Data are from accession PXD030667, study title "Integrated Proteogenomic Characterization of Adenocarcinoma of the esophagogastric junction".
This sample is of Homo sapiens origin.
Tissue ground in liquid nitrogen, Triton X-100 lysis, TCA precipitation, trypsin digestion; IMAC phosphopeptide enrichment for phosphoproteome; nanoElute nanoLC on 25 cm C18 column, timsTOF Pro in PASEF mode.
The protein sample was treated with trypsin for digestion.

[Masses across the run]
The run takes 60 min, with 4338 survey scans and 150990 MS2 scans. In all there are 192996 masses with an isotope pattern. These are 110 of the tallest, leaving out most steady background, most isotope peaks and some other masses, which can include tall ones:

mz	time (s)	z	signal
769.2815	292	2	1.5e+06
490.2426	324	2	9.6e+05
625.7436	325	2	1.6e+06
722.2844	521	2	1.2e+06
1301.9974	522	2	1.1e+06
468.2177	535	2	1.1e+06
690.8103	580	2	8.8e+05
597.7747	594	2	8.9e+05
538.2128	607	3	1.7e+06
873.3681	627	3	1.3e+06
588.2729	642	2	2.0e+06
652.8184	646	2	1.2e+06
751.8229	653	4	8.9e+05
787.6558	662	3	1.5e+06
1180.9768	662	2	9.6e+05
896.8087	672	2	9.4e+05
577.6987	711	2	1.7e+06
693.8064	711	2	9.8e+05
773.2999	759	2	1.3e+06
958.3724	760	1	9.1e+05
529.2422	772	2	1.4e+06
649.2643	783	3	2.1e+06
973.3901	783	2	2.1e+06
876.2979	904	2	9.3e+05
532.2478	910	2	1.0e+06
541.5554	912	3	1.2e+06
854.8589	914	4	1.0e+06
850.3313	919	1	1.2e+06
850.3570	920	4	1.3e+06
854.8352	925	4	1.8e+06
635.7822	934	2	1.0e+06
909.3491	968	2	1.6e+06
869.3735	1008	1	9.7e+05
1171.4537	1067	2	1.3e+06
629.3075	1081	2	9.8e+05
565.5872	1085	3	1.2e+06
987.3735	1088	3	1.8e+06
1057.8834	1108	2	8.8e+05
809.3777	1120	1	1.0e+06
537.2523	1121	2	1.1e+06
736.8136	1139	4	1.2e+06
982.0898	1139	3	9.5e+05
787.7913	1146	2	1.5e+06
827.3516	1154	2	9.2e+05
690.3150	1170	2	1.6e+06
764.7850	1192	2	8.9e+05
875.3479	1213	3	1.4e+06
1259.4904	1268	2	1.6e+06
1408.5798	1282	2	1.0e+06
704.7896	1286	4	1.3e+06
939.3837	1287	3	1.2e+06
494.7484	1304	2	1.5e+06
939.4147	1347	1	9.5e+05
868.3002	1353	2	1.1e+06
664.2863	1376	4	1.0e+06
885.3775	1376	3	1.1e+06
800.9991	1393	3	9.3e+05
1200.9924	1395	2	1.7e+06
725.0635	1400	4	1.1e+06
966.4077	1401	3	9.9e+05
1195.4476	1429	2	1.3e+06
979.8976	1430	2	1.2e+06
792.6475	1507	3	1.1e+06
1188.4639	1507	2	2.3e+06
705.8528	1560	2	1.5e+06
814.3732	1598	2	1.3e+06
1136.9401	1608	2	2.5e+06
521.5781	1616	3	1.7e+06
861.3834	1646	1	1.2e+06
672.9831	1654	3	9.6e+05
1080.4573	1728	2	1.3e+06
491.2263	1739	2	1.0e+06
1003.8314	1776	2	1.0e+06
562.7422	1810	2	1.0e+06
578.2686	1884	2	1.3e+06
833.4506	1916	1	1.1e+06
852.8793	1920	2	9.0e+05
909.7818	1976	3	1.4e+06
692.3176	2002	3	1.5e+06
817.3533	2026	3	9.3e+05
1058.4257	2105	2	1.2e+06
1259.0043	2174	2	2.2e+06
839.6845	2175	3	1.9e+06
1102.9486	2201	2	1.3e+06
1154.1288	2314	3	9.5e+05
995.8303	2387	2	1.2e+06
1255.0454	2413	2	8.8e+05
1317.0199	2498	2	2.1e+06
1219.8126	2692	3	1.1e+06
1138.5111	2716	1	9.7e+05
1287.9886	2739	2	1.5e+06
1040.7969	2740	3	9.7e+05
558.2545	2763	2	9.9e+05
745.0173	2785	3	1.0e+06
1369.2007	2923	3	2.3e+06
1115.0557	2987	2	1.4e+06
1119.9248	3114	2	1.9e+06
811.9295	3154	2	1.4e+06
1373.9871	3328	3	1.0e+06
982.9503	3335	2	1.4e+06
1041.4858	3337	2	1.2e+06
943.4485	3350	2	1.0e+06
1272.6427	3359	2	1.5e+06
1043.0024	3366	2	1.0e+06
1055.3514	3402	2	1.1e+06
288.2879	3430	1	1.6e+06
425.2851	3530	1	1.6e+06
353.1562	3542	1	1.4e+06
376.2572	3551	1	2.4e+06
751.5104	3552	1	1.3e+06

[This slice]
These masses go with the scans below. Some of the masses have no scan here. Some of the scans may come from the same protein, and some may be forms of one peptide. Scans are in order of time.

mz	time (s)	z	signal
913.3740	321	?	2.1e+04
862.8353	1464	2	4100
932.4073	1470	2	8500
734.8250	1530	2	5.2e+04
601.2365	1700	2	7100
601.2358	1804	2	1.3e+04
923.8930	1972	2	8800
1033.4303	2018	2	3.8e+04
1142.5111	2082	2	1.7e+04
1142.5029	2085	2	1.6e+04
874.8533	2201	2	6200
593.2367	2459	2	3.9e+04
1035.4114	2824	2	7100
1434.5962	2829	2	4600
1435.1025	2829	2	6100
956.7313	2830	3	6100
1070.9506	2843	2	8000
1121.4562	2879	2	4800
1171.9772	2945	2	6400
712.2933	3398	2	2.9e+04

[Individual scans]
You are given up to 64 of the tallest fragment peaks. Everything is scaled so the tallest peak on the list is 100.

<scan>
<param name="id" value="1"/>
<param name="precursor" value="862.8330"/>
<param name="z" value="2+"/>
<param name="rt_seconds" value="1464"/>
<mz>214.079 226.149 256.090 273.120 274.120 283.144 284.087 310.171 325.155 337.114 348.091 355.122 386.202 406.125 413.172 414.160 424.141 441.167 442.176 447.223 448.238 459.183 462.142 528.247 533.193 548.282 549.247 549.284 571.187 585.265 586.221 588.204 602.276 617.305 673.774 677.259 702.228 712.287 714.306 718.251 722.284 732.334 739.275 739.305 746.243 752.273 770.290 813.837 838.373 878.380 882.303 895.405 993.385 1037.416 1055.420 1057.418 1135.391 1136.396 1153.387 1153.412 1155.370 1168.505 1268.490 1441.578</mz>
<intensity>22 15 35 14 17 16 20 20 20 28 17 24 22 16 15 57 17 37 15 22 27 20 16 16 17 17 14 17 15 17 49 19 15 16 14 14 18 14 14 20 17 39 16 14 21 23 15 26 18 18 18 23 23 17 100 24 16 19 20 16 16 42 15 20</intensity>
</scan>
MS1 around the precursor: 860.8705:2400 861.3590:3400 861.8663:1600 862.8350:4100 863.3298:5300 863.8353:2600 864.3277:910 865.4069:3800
Best match: NADGTIC(+57.02)YDS(+79.97)THYK (0.95)
Protein: Aldo-keto reductase family 1 member A1 (AKR1A1, P14550)
Assigned peaks:
- 310.171: y2
- 548.282: y4
- 993.385: y7
- 1153.412: y8
- 770.290: y12++
- 459.183: b5
- 617.305: y5-H3PO4
- 732.334: y6-H3PO4
- 895.405: y7-H3PO4
- 1055.420: y8-H3PO4
- 1135.391: y8-H2O
- 1136.396: y8-NH3
- 1168.505: y9-H3PO4
- 1441.578: y12-H3PO4
- 284.087: b3-NH3
- 441.167: b5-H2O
- 273.120: a3
- 813.837: precursor-H3PO4++

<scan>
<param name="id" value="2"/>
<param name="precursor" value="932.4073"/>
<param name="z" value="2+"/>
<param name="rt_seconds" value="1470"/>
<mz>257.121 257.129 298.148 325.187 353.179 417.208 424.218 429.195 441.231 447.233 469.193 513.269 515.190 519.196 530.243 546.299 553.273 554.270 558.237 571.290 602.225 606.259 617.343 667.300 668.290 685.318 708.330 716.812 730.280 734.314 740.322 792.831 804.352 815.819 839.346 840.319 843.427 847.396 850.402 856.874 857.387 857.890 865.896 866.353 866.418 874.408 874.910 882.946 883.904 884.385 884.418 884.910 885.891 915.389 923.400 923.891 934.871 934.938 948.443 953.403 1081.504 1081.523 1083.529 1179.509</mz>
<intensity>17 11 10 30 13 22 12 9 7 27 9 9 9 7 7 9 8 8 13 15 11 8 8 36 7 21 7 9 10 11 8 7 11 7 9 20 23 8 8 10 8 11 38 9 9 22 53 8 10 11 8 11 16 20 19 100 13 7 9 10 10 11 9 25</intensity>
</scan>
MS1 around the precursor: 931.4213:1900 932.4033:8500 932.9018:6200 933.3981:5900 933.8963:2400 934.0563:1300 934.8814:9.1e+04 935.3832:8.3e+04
Best match: QQIAEDPELTHSS(+79.97)SNK (0.40) / QQIAEDPELTHSSS(+79.97)NK (0.35) / QQIAEDPELTHS(+79.97)SSNK (0.10)
Protein: Ras-related protein Rab-23 (RAB23, Q9ULC3)
Assigned peaks (top candidate):
- 515.190: y4
- 602.225: y5
- 840.319: y7
- 953.403: y8
- 1179.509: y10
- 804.352: y14++
- 257.121: b2
- 685.318: b6
- 417.208: y4-H3PO4
- 1081.523: y10-H3PO4
- 353.179: b3-NH3
- 424.218: b4-NH3
- 667.300: b6-H2O
- 668.290: b6-NH3
- 923.400: precursor-H2O++
- 923.891: precursor-NH3++

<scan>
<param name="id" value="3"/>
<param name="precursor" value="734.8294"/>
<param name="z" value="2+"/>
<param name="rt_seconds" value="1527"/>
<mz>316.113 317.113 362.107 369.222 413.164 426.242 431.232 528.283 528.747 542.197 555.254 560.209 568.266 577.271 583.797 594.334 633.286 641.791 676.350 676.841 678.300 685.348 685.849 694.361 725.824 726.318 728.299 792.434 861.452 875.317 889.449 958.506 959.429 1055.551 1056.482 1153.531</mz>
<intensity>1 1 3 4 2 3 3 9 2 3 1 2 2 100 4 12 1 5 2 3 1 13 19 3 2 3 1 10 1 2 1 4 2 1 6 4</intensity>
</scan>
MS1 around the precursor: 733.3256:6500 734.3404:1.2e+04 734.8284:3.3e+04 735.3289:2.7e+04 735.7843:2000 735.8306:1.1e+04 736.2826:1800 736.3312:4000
Best match: DAEPPS(+79.97)PTPAGPPR (0.99)
Protein: Adenylate cyclase type 6 (ADCY6, O43306)
Assigned peaks:
- 369.222: y3
- 426.242: y4
- 594.334: y6
- 792.434: y8
- 959.429: y9
- 1056.482: y10
- 528.747: y10++
- 1153.531: y11
- 577.271: y11++
- 641.791: y12++
- 316.113: b3
- 413.164: b4
- 875.317: b8
- 861.452: y9-H3PO4
- 431.232: y9-H3PO4++
- 958.506: y10-H3PO4
- 1055.551: y11-H3PO4
- 528.283: y11-H3PO4++
- 568.266: y11-H2O++
- 633.286: y12-NH3++
- 725.824: precursor-H2O++
- 726.318: precursor-NH3++
- 362.107: int. PPS(+79.97)
- 560.209: int. PPS(+79.97)PT

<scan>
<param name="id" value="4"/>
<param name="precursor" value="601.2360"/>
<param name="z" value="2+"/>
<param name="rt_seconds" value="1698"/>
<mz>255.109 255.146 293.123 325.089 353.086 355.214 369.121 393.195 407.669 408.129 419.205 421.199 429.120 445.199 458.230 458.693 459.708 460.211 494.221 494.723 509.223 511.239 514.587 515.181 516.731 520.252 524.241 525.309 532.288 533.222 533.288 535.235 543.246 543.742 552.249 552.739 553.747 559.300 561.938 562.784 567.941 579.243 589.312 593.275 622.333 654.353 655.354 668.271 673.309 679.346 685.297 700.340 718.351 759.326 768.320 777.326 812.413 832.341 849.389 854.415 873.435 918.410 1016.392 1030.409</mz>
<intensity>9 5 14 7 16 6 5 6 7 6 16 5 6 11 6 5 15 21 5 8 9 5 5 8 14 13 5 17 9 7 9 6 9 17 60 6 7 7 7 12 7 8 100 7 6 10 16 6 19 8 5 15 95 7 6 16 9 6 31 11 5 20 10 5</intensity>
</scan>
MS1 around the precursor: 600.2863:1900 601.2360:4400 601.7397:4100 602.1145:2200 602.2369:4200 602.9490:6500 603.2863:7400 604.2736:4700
Best match: ANS(+79.97)MEGLM(+15.99)PR (0.99)
Protein: Adenylate cyclase type 6 (ADCY6, O43306)
Assigned peaks:
- 419.205: y3
- 532.288: y4
- 589.312: y5
- 718.351: y6
- 849.389: y7
- 1016.392: y8
- 353.086: b3
- 255.146: y2-NH3
- 525.309: y5-CH4SO
- 654.353: y6-CH4SO
- 700.340: y6-H2O
- 918.410: y8-H3PO4
- 459.708: y8-H3PO4++
- 516.731: y9-H3PO4++
- 255.109: b3-H3PO4
- 515.181: b5-H3PO4
- 685.297: b7-H3PO4
- 325.089: a3
- 552.249: precursor-H3PO4++

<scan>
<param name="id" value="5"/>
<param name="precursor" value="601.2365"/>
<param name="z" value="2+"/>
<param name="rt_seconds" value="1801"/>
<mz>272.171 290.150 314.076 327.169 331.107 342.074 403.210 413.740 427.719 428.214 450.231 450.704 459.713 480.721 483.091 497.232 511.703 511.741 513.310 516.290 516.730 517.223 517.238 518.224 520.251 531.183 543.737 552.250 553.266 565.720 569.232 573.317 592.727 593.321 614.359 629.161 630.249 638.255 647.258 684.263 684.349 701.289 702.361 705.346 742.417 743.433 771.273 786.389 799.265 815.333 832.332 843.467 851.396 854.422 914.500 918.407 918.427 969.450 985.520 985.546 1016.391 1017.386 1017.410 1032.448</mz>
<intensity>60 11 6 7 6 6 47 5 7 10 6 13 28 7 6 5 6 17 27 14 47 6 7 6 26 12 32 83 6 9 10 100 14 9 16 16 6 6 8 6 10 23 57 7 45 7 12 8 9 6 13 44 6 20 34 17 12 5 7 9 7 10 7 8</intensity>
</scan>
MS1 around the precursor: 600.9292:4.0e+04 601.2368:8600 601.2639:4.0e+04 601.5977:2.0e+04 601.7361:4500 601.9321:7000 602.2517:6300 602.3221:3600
Best match: ANS(+79.97)M(+15.99)EGLMPR (0.99)
Protein: Adenylate cyclase type 6 (ADCY6, O43306)
Assigned peaks:
- 272.171: y2
- 403.210: y3
- 516.290: y4
- 573.317: y5
- 702.361: y6
- 1016.391: y8
- 565.720: y9++
- 629.161: b5
- 799.265: b7
- 684.349: y6-H2O
- 918.407: y8-H3PO4
- 459.713: y8-H3PO4++
- 1032.448: y9-H3PO4
- 516.730: y9-H3PO4++
- 483.091: b4-NH3
- 531.183: b5-H3PO4
- 701.289: b7-H3PO4
- 832.332: b8-H3PO4
- 771.273: a7
- 552.250: precursor-H3PO4++
- 592.727: precursor-NH3++

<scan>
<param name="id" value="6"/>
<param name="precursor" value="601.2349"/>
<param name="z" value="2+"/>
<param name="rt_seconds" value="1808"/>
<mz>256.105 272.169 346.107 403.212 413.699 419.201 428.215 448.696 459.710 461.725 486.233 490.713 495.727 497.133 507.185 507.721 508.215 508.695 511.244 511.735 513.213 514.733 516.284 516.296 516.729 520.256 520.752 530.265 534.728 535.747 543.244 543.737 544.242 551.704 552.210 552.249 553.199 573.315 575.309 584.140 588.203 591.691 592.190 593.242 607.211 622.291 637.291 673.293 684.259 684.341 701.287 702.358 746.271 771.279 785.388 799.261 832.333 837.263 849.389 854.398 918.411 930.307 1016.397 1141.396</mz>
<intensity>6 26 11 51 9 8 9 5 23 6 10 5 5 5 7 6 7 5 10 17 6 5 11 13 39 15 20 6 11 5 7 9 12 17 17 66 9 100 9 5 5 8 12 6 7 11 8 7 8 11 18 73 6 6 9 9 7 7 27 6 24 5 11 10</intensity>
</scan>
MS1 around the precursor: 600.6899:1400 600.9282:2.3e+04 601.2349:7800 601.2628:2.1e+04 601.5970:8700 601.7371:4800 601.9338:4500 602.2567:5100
Same precursor as scan 5 and at about the same time. Shared peaks include scan 5's b7, y2, y3, y4, y5, y6 and y8.
Best match: ANS(+79.97)M(+15.99)EGLMPR (0.99)
Protein: Adenylate cyclase type 6 (ADCY6, O43306)
Assigned peaks:
- 272.169: y2
- 403.212: y3
- 516.296: y4
- 573.315: y5
- 702.358: y6
- 849.389: y7
- 1016.397: y8
- 508.695: y8++
- 799.261: b7
- 930.307: b8
- 684.341: y6-H2O
- 918.411: y8-H3PO4
- 459.710: y8-H3PO4++
- 516.729: y9-H3PO4++
- 588.203: b6-H3PO4
- 701.287: b7-H3PO4
- 832.333: b8-H3PO4
- 552.249: precursor-H3PO4++

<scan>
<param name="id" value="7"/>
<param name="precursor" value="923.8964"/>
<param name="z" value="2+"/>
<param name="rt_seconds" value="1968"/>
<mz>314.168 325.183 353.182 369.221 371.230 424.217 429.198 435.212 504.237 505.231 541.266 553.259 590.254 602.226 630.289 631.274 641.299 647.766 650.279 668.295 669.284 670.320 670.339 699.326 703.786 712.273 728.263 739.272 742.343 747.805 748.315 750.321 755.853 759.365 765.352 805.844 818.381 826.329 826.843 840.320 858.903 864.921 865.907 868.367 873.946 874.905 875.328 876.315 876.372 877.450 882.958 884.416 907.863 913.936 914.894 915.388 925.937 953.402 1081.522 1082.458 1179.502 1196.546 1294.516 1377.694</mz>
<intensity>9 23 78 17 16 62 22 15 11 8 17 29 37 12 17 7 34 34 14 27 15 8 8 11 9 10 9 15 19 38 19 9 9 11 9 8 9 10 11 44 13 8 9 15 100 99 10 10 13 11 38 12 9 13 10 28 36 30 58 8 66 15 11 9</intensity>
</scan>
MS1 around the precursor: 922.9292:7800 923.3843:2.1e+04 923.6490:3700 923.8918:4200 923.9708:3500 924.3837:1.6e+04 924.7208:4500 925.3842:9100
Best match: (-17.03)-QQIAEDPELTHS(+79.97)SSNK (0.65) / (-17.03)-QQIAEDPELTHSS(+79.97)SNK (0.20) / (-17.03)-QQIAEDPELTHSSS(+79.97)NK (0.15)
Protein: Ras-related protein Rab-23 (RAB23, Q9ULC3)
Assigned peaks (top candidate):
- 435.212: y4
- 602.226: y5
- 739.272: y6
- 840.320: y7
- 953.402: y8
- 1082.458: y9
- 1179.502: y10
- 590.254: y10++
- 1294.516: y11
- 647.766: y11++
- 747.805: y13++
- 868.367: y15++
- 353.182: b3
- 424.217: b4
- 553.259: b5
- 668.295: b6
- 504.237: y5-H3PO4
- 641.299: y6-H3PO4
- 742.343: y7-H3PO4
- 1081.522: y10-H3PO4
- 541.266: y10-H3PO4++
- 1196.546: y11-H3PO4
- 703.786: y12-NH3++
- 650.279: b6-H2O
- 748.315: b7-NH3
- 876.372: b8-H2O
- 325.183: a3
- 874.905: precursor-H3PO4++
- 914.894: precursor-H2O++
- 915.388: precursor-NH3++
- 314.168: int. IAE
- 429.198: int. IAED

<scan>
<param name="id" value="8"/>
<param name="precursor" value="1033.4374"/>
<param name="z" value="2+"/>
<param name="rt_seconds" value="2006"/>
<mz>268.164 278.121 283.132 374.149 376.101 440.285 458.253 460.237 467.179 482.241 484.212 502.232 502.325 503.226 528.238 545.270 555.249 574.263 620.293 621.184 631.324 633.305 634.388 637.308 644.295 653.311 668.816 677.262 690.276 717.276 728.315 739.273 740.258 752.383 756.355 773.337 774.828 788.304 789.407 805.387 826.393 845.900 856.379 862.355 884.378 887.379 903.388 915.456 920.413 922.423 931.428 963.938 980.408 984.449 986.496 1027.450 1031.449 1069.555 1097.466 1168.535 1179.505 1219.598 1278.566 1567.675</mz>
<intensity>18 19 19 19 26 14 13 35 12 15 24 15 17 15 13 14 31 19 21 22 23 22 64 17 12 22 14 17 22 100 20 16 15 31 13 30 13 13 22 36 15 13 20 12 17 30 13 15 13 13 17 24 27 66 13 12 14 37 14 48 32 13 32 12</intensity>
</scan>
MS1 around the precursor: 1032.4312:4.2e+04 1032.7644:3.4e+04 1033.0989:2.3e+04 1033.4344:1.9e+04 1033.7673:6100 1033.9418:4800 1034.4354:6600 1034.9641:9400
Best match: AHS(+79.97)PMIAVGSDDSSPNAMAK (0.90)
Protein: Nucleoporin SEH1 (SEH1L, Q96EE3)
Assigned peaks:
- 631.324: y6
- 805.387: y8
- 920.413: y9
- 1179.505: y12
- 1278.566: y13
- 845.900: y17++
- 376.101: b3
- 717.276: b6
- 788.304: b7
- 887.379: b8
- 1031.449: b10
- 903.388: y9-NH3
- 278.121: b3-H3PO4
- 789.407: b8-H3PO4
- 774.828: b16-H3PO4++
- 984.449: precursor-H3PO4++

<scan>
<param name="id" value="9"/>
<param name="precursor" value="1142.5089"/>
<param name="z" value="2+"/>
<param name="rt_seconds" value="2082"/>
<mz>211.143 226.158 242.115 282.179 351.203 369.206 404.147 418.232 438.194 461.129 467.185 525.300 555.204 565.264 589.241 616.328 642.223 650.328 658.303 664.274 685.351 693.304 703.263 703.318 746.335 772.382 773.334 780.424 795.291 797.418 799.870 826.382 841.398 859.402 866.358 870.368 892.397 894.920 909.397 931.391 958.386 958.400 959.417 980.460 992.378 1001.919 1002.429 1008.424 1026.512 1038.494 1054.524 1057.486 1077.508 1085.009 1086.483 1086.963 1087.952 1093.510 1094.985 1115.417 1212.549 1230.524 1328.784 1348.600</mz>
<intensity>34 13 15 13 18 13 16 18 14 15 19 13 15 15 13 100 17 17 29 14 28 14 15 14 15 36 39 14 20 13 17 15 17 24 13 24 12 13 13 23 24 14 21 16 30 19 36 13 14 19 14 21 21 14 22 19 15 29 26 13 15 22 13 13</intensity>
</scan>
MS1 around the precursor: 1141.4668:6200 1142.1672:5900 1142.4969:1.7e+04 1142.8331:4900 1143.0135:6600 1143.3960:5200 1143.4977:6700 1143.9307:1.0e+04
Best match: LPASPSGSEDLSSVSSS(+79.97)PTSSPK (0.95)
Protein: KAT8 regulatory NSL complex subunit 3 (KANSL3, Q9P2N6)
Assigned peaks:
- 418.232: y4
- 616.328: y6
- 870.368: y8
- 1230.524: y12
- 866.358: y17++
- 958.400: y19++
- 1001.919: y20++
- 211.143: b2
- 282.179: b3
- 369.206: b4
- 826.382: b9
- 1054.524: b11
- 685.351: y7-H3PO4
- 772.382: y8-H3PO4
- 859.402: y9-H3PO4
- 351.203: b4-H2O
- 1026.512: a11
- 1093.510: precursor-H3PO4++
- 1002.429: y20++ iso1

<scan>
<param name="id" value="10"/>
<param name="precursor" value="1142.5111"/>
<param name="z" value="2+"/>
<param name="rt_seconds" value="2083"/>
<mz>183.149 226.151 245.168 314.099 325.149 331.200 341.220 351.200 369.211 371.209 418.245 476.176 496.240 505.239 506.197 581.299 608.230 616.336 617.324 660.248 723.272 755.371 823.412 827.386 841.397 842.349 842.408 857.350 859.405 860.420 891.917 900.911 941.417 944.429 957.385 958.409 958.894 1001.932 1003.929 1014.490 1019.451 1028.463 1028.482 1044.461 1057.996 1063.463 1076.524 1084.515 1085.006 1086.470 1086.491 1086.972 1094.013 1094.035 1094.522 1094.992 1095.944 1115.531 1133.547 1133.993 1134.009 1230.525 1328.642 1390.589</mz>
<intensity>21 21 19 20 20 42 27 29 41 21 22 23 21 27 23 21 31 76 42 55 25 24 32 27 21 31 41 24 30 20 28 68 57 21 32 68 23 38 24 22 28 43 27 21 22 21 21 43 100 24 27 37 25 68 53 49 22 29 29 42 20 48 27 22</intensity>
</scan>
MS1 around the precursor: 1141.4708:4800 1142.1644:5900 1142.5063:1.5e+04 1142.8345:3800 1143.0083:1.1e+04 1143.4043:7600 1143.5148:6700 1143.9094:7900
Same precursor as scan 9 and at about the same time. The peaks in common include that scan's b4, y6, y12, y19++ and y20++.
Best match: LPASPSGSEDLSSVSSS(+79.97)PTSSPK (0.60) / LPASPSGSEDLSSVS(+79.97)SSPTSSPK (0.15) / LPASPSGSEDLSSVSS(+79.97)SPTSSPK (0.10)
Protein: KAT8 regulatory NSL complex subunit 3 (KANSL3, Q9P2N6)
Assigned peaks (top candidate):
- 331.200: y3
- 616.336: y6
- 957.385: y9
- 1230.525: y12
- 958.409: y19++
- 1001.932: y20++
- 369.211: b4
- 941.417: b10
- 859.405: y9-H3PO4
- 857.350: y17-H2O++
- 351.200: b4-H2O
- 183.149: a2
- 341.220: a4
- 1134.009: precursor-NH3++

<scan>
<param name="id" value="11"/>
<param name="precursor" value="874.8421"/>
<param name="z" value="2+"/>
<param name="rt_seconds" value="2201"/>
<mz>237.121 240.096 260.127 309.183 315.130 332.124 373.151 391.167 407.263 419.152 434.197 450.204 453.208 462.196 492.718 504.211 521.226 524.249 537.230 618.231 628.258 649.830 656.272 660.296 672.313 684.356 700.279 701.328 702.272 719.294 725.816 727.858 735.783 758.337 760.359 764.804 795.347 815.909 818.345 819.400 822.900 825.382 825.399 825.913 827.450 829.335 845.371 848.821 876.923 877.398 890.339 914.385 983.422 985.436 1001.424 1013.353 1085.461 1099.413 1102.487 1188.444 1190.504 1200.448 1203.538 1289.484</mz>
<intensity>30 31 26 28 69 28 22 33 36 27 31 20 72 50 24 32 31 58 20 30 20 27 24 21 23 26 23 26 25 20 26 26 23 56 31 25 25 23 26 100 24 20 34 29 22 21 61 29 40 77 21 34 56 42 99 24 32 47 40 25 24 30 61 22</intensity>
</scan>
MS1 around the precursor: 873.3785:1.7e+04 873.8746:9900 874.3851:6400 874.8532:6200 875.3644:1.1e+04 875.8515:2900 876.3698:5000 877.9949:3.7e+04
Best match: AENFSTSS(+79.97)SSFAYDR (0.85) / AENFSTS(+79.97)SSSFAYDR (0.10)
Protein: CKLF-like MARVEL transmembrane domain-containing protein 8 (CMTM8, Q8IZV2)
Assigned peaks (top candidate):
- 453.208: y3
- 524.249: y4
- 758.337: y6
- 845.371: y7
- 1099.413: y9
- 1200.448: y10
- 315.130: b3
- 462.196: b4
- 914.385: y8-H3PO4
- 1001.424: y9-H3PO4
- 1102.487: y10-H3PO4
- 725.816: y13-H3PO4++
- 719.294: b7-H2O

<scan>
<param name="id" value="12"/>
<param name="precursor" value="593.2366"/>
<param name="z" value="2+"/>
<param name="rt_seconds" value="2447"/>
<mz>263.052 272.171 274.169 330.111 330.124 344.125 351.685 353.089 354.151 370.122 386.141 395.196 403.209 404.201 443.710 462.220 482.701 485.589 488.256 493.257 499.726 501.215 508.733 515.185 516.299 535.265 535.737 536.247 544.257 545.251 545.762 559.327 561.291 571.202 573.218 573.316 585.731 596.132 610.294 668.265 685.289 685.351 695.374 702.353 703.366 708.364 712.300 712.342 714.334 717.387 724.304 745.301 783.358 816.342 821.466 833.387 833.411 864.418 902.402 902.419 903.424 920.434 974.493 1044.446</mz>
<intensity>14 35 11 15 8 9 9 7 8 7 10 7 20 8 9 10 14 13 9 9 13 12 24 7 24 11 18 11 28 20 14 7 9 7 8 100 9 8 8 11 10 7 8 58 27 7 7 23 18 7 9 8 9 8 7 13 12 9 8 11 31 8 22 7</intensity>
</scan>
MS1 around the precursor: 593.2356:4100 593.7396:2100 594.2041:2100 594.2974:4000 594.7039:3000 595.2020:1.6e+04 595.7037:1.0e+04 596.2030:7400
Relative to scan 6, this peptide measures about 16.00 Da lighter. The peaks in common include that scan's y2, y3, y4, y5 and y6. Shifted by that mass: that scan's y7 to 833.411.
Best match: ANS(+79.97)MEGLMPR (0.99)
Protein: Adenylate cyclase type 6 (ADCY6, O43306)
Assigned peaks:
- 272.171: y2
- 403.209: y3
- 516.299: y4
- 573.316: y5
- 702.353: y6
- 351.685: y6++
- 833.411: y7
- 353.089: b3
- 902.419: y8-H3PO4
- 508.733: y9-H3PO4++
- 515.185: b5-H3PO4
- 596.132: b5-NH3
- 685.289: b7-H3PO4
- 816.342: b8-H3PO4
- 544.257: precursor-H3PO4++

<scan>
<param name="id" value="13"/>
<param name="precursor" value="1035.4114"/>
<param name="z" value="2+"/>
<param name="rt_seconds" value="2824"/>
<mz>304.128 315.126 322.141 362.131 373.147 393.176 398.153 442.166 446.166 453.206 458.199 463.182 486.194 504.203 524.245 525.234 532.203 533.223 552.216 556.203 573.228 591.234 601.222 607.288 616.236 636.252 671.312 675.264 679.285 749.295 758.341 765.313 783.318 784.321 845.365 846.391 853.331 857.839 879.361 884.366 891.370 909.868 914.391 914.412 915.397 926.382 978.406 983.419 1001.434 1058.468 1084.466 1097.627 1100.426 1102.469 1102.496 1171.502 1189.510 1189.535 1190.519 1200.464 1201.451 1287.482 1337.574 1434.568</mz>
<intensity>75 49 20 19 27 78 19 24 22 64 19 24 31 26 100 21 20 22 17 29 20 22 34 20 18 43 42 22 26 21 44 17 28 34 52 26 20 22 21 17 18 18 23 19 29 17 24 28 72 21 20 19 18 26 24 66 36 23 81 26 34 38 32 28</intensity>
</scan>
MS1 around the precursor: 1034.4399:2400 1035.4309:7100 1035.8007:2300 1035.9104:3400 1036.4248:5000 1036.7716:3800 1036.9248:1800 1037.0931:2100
Against scan 11, this peptide measures about 321.14 Da heavier. Recurring here: scan 11's y3, y4, y6, y7 and y10. Shifted by that mass: scan 11's b4 to 783.318 (b7 here).
Best match: SSFAENFSTSS(+79.97)SSFAYDR (0.85) / SSFAENFSTS(+79.97)SSSFAYDR (0.10)
Protein: CKLF-like MARVEL transmembrane domain-containing protein 8 (CMTM8, Q8IZV2)
Assigned peaks (top candidate):
- 453.206: y3
- 524.245: y4
- 671.312: y5
- 758.341: y6
- 845.365: y7
- 1200.464: y10
- 1287.482: y11
- 1434.568: y12
- 322.141: b3
- 393.176: b4
- 636.252: b6
- 783.318: b7
- 914.391: y8-H3PO4
- 1001.434: y9-H3PO4
- 1102.469: y10-H3PO4
- 1189.510: y11-H3PO4
- 304.128: b3-H2O
- 504.203: b5-H2O
- 765.313: b7-H2O
- 853.331: b8-NH3
- 315.126: int. AEN

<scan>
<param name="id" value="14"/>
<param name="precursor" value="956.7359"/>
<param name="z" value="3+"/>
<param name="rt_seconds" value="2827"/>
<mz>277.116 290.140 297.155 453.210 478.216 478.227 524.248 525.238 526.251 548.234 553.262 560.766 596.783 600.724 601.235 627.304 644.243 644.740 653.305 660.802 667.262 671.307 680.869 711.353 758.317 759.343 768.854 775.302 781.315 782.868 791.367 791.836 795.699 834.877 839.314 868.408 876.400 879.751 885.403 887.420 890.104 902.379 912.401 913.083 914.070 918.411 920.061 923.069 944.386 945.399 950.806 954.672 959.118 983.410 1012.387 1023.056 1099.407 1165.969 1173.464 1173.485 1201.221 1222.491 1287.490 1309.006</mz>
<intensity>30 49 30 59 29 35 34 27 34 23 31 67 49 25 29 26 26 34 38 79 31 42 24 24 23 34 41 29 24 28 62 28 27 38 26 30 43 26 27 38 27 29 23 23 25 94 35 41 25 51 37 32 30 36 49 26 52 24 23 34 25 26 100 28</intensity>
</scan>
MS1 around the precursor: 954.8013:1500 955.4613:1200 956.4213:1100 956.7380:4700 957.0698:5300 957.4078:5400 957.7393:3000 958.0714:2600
Best match: SHTVTTTASSFAENFSTSSS(+79.97)SFAYDR (0.45) / SHTVTTTASSFAENFSTSSSS(+79.97)FAYDR (0.25) / SHTVTTTASSFAENFSTSS(+79.97)SSFAYDR (0.15)
Protein: CKLF-like MARVEL transmembrane domain-containing protein 8 (CMTM8, Q8IZV2)
Assigned peaks (top candidate):
- 453.210: y3
- 524.248: y4
- 671.307: y5
- 1012.387: y8
- 1099.407: y9
- 600.724: y10++
- 1287.490: y11
- 644.243: y11++
- 839.314: y14++
- 1222.491: y22++
- 627.304: b6
- 560.766: b11++
- 660.802: b13++
- 791.367: b15++
- 834.877: b16++
- 885.403: b17++
- 653.305: y5-H2O
- 868.408: b9-H2O
- 478.227: b10-H2O++
- 876.400: b17-H2O++
- 644.740: y11++ iso1

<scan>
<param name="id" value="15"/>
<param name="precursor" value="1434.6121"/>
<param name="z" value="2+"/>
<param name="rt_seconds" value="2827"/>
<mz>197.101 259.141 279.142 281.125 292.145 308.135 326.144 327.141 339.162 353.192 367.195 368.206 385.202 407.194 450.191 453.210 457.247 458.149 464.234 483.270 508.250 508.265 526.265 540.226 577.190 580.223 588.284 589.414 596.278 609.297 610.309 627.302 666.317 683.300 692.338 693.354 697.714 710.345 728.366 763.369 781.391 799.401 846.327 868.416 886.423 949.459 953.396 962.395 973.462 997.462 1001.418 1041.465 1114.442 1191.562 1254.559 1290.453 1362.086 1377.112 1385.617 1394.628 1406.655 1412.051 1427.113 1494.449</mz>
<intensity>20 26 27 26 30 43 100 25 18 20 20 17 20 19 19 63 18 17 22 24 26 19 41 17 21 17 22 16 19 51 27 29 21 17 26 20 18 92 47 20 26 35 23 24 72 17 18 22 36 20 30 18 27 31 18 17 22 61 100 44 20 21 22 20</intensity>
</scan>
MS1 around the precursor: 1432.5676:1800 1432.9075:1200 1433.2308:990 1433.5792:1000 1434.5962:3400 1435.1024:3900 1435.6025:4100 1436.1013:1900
Best match: SHTVTTTASSFAENFSTSSSS(+79.97)FAYDR (0.25) / SHTVTTTASSFAENFSTSSS(+79.97)SFAYDR (0.20) / SHTVTTTASSFAENFSTSS(+79.97)SSFAYDR (0.15) / SHTVTTTASSFAENFSTS(+79.97)SSSFAYDR (0.15)
Protein: CKLF-like MARVEL transmembrane domain-containing protein 8 (CMTM8, Q8IZV2), if the peptide is right
Assigned peaks (top candidate):
- 453.210: y3
- 326.144: b3
- 526.265: b5
- 627.302: b6
- 728.366: b7
- 799.401: b8
- 886.423: b9
- 973.462: b10
- 1191.562: b12
- 1001.418: y9-H3PO4
- 308.135: b3-H2O
- 508.250: b5-H2O
- 609.297: b6-H2O
- 710.345: b7-H2O
- 781.391: b8-H2O
- 868.416: b9-H2O
- 197.101: a2
- 1385.617: precursor-H3PO4++

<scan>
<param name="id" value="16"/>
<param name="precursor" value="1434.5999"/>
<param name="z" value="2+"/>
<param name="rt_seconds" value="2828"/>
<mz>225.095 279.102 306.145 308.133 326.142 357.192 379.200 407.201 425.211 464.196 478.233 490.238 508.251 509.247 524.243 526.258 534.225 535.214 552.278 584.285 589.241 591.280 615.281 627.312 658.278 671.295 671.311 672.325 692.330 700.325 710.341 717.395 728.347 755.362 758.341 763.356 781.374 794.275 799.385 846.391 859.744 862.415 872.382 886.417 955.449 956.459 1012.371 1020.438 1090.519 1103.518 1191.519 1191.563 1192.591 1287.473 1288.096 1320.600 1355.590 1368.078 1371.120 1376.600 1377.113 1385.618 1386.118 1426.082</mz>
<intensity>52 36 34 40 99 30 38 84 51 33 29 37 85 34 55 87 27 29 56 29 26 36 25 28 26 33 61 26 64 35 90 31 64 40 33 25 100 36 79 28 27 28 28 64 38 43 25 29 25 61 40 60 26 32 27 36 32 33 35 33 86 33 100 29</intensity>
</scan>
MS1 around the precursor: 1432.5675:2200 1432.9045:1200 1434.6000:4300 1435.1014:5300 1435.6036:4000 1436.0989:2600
Best match: SHTVTTTASSFAENFSTSS(+79.97)SSFAYDR (0.30) / SHTVTTTASSFAENFSTSSS(+79.97)SFAYDR (0.25) / SHTVTTTASSFAENFSTS(+79.97)SSSFAYDR (0.15) / SHTVTTTASSFAENFS(+79.97)TSSSSFAYDR (0.10)
Protein: CKLF-like MARVEL transmembrane domain-containing protein 8 (CMTM8, Q8IZV2)
Assigned peaks (top candidate):
- 524.243: y4
- 671.311: y5
- 758.341: y6
- 1012.371: y8
- 1287.473: y11
- 225.095: b2
- 326.142: b3
- 425.211: b4
- 526.258: b5
- 627.312: b6
- 728.347: b7
- 799.385: b8
- 886.417: b9
- 1191.563: b12
- 1320.600: b13
- 308.133: b3-H2O
- 407.201: b4-H2O
- 508.251: b5-H2O
- 710.341: b7-H2O
- 781.374: b8-H2O
- 955.449: b10-H2O
- 1385.618: precursor-H3PO4++
- 1426.082: precursor-NH3++
- 306.145: int. SFA
- 956.459: b10-H2O iso1
- 1386.118: precursor-H3PO4++ iso1

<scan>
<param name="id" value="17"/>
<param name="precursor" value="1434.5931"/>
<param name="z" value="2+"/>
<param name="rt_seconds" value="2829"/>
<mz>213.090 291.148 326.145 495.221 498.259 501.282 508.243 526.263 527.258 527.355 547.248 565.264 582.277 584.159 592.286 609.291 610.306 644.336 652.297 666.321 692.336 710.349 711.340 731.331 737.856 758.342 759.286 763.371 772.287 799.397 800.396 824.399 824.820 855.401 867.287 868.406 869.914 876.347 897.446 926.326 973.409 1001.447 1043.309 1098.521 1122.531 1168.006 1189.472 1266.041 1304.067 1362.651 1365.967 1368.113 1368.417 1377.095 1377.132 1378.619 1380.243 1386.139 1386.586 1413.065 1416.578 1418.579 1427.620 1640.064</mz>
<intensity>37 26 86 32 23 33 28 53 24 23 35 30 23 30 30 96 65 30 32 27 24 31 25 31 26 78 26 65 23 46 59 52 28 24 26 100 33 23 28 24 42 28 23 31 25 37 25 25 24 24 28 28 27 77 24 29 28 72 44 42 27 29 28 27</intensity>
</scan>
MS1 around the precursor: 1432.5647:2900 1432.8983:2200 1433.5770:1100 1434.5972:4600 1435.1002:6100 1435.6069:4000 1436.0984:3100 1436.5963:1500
Best match: SHTVTTTASSFAENFSTSSS(+79.97)SFAYDR (0.25) / SHTVTTTASSFAENFSTS(+79.97)SSSFAYDR (0.10) / SHTVTTTASSFAENFS(+79.97)TSSSSFAYDR (0.05)
Protein: CKLF-like MARVEL transmembrane domain-containing protein 8 (CMTM8, Q8IZV2), if the peptide is right
Assigned peaks (top candidate):
- 758.342: y6
- 326.145: b3
- 526.263: b5
- 799.397: b8
- 1001.447: y9-H3PO4
- 508.243: b5-H2O
- 609.291: b6-H2O
- 710.349: b7-H2O
- 868.406: b9-H2O

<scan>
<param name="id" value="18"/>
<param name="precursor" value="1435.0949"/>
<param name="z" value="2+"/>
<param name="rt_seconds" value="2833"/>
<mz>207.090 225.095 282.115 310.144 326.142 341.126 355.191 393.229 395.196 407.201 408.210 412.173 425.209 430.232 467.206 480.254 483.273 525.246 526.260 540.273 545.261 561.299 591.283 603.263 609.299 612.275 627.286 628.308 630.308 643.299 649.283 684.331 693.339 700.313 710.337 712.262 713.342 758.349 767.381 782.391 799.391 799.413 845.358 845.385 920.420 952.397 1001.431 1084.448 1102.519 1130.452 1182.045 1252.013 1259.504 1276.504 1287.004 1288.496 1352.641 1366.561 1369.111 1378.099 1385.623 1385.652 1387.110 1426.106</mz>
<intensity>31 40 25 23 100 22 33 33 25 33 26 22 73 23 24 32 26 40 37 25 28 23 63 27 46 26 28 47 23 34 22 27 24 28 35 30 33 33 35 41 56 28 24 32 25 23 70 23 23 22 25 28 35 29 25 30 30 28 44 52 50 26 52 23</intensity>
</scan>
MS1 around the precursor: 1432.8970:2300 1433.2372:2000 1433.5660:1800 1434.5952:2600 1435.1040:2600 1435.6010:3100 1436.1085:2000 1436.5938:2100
Best match: SHTVTTTASSFAENFSTSS(+79.97)SSFAYDR at M+1 (0.45) / SHTVTTTASSFAENFSTSSS(+79.97)SFAYDR at M+1 (0.20) / SHTVTTTASSFAENFSTS(+79.97)SSSFAYDR at M+1 (0.10)
Protein: CKLF-like MARVEL transmembrane domain-containing protein 8 (CMTM8, Q8IZV2), if the peptide is right
Assigned peaks (top candidate):
- 758.349: y6
- 845.385: y7
- 225.095: b2
- 326.142: b3
- 425.209: b4
- 526.260: b5
- 799.391: b8
- 1001.431: y9-H3PO4
- 207.090: b2-H2O
- 407.201: b4-H2O
- 609.299: b6-H2O
- 710.337: b7-H2O
- 1102.519: b11-H2O
- 920.420: b18-NH3++
- 1385.623: precursor-H3PO4++
- 1426.106: precursor-NH3++

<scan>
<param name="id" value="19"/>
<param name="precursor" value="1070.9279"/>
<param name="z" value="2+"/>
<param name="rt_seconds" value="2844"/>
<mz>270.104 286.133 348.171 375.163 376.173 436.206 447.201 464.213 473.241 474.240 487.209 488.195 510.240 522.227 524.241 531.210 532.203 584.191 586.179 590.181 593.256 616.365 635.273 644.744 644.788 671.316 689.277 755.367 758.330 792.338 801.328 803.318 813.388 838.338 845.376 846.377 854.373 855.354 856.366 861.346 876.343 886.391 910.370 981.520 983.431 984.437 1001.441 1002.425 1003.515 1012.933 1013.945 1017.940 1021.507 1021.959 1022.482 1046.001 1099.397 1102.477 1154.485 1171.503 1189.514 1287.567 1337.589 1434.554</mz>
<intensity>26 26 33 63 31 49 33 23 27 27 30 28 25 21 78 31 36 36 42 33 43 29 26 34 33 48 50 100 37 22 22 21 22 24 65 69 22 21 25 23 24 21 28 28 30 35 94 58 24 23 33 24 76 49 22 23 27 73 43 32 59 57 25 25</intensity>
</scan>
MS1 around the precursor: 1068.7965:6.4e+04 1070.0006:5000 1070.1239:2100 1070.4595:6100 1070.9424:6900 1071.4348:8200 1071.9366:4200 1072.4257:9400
Against scan 13, this peptide measures about 71.03 Da heavier. The peaks in common include that scan's y4, y5, y7 and y12. Moved by the same mass: that scan's b4 to 464.213 (b5 here).
Best match: ASSFAENFSTSS(+79.97)SSFAYDR (0.70) / ASSFAENFSTS(+79.97)SSSFAYDR (0.20)
Protein: CKLF-like MARVEL transmembrane domain-containing protein 8 (CMTM8, Q8IZV2)
Assigned peaks (top candidate):
- 524.241: y4
- 671.316: y5
- 845.376: y7
- 1099.397: y9
- 1434.554: y12
- 464.213: b5
- 593.256: b6
- 854.373: b8
- 1001.441: y9-H3PO4
- 1102.477: y10-H3PO4
- 1189.514: y11-H3PO4
- 375.163: b4-H2O
- 689.277: b7-H2O
- 846.377: y7 iso1

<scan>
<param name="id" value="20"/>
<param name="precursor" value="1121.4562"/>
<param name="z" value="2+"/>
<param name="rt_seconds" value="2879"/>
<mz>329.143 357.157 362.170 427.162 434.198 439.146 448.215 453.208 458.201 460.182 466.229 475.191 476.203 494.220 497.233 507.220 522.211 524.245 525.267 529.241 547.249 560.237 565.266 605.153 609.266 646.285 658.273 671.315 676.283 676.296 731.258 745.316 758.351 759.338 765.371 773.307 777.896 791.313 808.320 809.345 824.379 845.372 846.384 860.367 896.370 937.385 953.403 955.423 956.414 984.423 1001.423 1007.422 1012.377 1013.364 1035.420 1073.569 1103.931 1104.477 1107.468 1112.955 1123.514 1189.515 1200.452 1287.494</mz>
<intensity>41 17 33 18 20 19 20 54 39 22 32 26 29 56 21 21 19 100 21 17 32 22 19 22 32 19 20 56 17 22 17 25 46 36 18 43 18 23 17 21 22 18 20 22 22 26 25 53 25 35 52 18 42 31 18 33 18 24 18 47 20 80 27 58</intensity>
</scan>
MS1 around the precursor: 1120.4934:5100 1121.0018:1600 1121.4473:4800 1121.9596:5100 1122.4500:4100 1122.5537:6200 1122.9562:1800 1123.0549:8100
Compared with scan 13, the neutral mass is about 172.09 Da heavier. Recurring here: scan 13's y3, y4, y5, y6, y7, y10 and y11. Shifted by that mass: that scan's b3 to 494.220 (b5 here), b4 to 565.266 (b6 here), b7 to 955.423 (b9 here).
Best match: TASSFAENFSTSS(+79.97)SSFAYDR (0.80) / TASSFAENFSTSSS(+79.97)SFAYDR (0.10) / TASSFAENFSTS(+79.97)SSSFAYDR (0.05)
Protein: CKLF-like MARVEL transmembrane domain-containing protein 8 (CMTM8, Q8IZV2)
Assigned peaks (top candidate):
- 453.208: y3
- 524.245: y4
- 671.315: y5
- 758.351: y6
- 845.372: y7
- 1012.377: y8
- 1200.452: y10
- 1287.494: y11
- 1035.420: y18++
- 494.220: b5
- 565.266: b6
- 955.423: b9
- 507.220: y4-NH3
- 1001.423: y9-H3PO4
- 1189.515: y11-H3PO4
- 329.143: b4-H2O
- 547.249: b6-H2O
- 676.296: b7-H2O
- 791.313: b8-NH3
- 466.229: a5
- 1112.955: precursor-NH3++

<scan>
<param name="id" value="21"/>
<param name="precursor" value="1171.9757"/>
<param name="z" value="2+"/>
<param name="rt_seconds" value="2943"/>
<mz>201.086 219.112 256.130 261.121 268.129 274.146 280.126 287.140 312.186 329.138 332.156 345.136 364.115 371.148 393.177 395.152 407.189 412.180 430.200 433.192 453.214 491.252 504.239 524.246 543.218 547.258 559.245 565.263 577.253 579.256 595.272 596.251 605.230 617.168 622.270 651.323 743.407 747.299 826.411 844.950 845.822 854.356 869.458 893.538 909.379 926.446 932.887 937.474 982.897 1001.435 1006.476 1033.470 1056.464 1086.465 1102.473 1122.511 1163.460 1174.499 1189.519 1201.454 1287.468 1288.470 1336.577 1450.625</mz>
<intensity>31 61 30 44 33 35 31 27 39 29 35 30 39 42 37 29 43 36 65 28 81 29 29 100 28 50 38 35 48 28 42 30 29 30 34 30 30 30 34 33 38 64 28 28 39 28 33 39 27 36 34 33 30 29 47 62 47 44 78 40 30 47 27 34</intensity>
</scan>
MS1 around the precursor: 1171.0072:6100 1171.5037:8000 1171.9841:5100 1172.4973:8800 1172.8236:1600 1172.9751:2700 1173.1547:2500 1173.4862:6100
Best match: TTASSFAENFSTSSS(+79.97)SFAYDR (0.30) / TTASSFAENFSTSS(+79.97)SSFAYDR (0.30) / TTASSFAENFSTSSSS(+79.97)FAYDR (0.15) / TTASSFAENFSTS(+79.97)SSSFAYDR (0.10)
Protein: CKLF-like MARVEL transmembrane domain-containing protein 8 (CMTM8, Q8IZV2)
Assigned peaks (top candidate):
- 453.214: y3
- 524.246: y4
- 1287.468: y11
- 595.272: b6
- 909.379: b9
- 1056.464: b10
- 1001.435: y9-H3PO4
- 1102.473: y10-H3PO4
- 1189.519: y11-H3PO4
- 1336.577: y12-H3PO4
- 1450.625: y13-H3PO4
- 982.897: y17-H2O++
- 256.130: b3-H2O
- 430.200: b5-H2O
- 577.253: b6-H2O
- 1163.460: precursor-NH3++
- 393.177: int. ASSF
- 1288.470: y11 iso1

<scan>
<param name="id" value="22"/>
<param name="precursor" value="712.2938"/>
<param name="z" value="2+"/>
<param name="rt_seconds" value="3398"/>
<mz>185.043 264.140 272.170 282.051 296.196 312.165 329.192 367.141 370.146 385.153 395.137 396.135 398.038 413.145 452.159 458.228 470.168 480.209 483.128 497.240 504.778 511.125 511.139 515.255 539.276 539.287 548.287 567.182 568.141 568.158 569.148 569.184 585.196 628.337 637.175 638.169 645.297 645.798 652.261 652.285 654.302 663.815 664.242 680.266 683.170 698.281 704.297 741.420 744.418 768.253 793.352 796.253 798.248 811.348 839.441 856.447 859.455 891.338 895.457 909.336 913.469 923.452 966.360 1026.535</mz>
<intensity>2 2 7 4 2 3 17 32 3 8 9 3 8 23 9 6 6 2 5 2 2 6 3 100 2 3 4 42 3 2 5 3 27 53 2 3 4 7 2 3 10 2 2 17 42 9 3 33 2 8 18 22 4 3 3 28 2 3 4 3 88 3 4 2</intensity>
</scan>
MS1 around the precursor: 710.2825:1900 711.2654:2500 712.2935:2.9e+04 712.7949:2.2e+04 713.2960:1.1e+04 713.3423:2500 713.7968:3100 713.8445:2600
Best match: none found

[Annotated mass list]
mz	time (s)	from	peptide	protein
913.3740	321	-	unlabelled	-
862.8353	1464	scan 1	NADGTIC(+57.02)YDS(+79.97)THYK	AKR1A1
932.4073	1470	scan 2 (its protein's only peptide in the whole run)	QQIAEDPELTHSS(+79.97)SNK (site uncertain)	RAB23 (rests on one peptide)
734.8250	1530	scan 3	DAEPPS(+79.97)PTPAGPPR	ADCY6
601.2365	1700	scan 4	ANS(+79.97)MEGLM(+15.99)PR	ADCY6
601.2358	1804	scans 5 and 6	ANS(+79.97)M(+15.99)EGLMPR	ADCY6
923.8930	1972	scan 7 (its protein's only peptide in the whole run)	(-17.03)-QQIAEDPELTHS(+79.97)SSNK (site uncertain)	RAB23 (rests on one peptide)
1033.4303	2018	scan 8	AHS(+79.97)PMIAVGSDDSSPNAMAK	SEH1L
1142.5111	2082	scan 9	LPASPSGSEDLSSVSSS(+79.97)PTSSPK	KANSL3
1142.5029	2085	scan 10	LPASPSGSEDLSSVSSS(+79.97)PTSSPK (site uncertain)	KANSL3
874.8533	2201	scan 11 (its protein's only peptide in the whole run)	AENFSTSS(+79.97)SSFAYDR (site uncertain)	CMTM8 (rests on one peptide)
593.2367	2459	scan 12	ANS(+79.97)MEGLMPR	ADCY6
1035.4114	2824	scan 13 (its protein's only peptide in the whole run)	SSFAENFSTSS(+79.97)SSFAYDR (site uncertain)	CMTM8 (rests on one peptide)
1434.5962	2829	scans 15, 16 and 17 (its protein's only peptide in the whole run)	SHTVTTTASSFAENFSTSS(+79.97)SSFAYDR (site uncertain)	CMTM8 (rests on one peptide)
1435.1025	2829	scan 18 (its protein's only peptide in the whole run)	SHTVTTTASSFAENFSTSS(+79.97)SSFAYDR at M+1 (only a guess)	CMTM8, if the peptide is right (rests on one peptide)
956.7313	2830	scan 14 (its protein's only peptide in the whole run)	SHTVTTTASSFAENFSTSSS(+79.97)SFAYDR (site uncertain)	CMTM8 (rests on one peptide)
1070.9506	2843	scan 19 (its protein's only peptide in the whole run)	ASSFAENFSTSS(+79.97)SSFAYDR (site uncertain)	CMTM8 (rests on one peptide)
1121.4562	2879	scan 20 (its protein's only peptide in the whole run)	TASSFAENFSTSS(+79.97)SSFAYDR (site uncertain)	CMTM8 (rests on one peptide)
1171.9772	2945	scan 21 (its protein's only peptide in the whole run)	TTASSFAENFSTSSS(+79.97)SFAYDR (site uncertain)	CMTM8 (rests on one peptide)
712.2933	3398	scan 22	unlabelled	-

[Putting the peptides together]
- Scans 3, 4, 5, 6 and 12: 2 peptides of Adenylate cyclase type 6 (ADCY6, O43306). These scans cover residues 49-62 and 574-583 of its 1168 residues.
- Scans 11, 13, 14, 16, 19, 20 and 21: 6 peptides of CKLF-like MARVEL transmembrane domain-containing protein 8 (CMTM8, Q8IZV2). These scans cover residues 9-34 of its 173 residues. Scans 15, 17 and 18 may belong here too.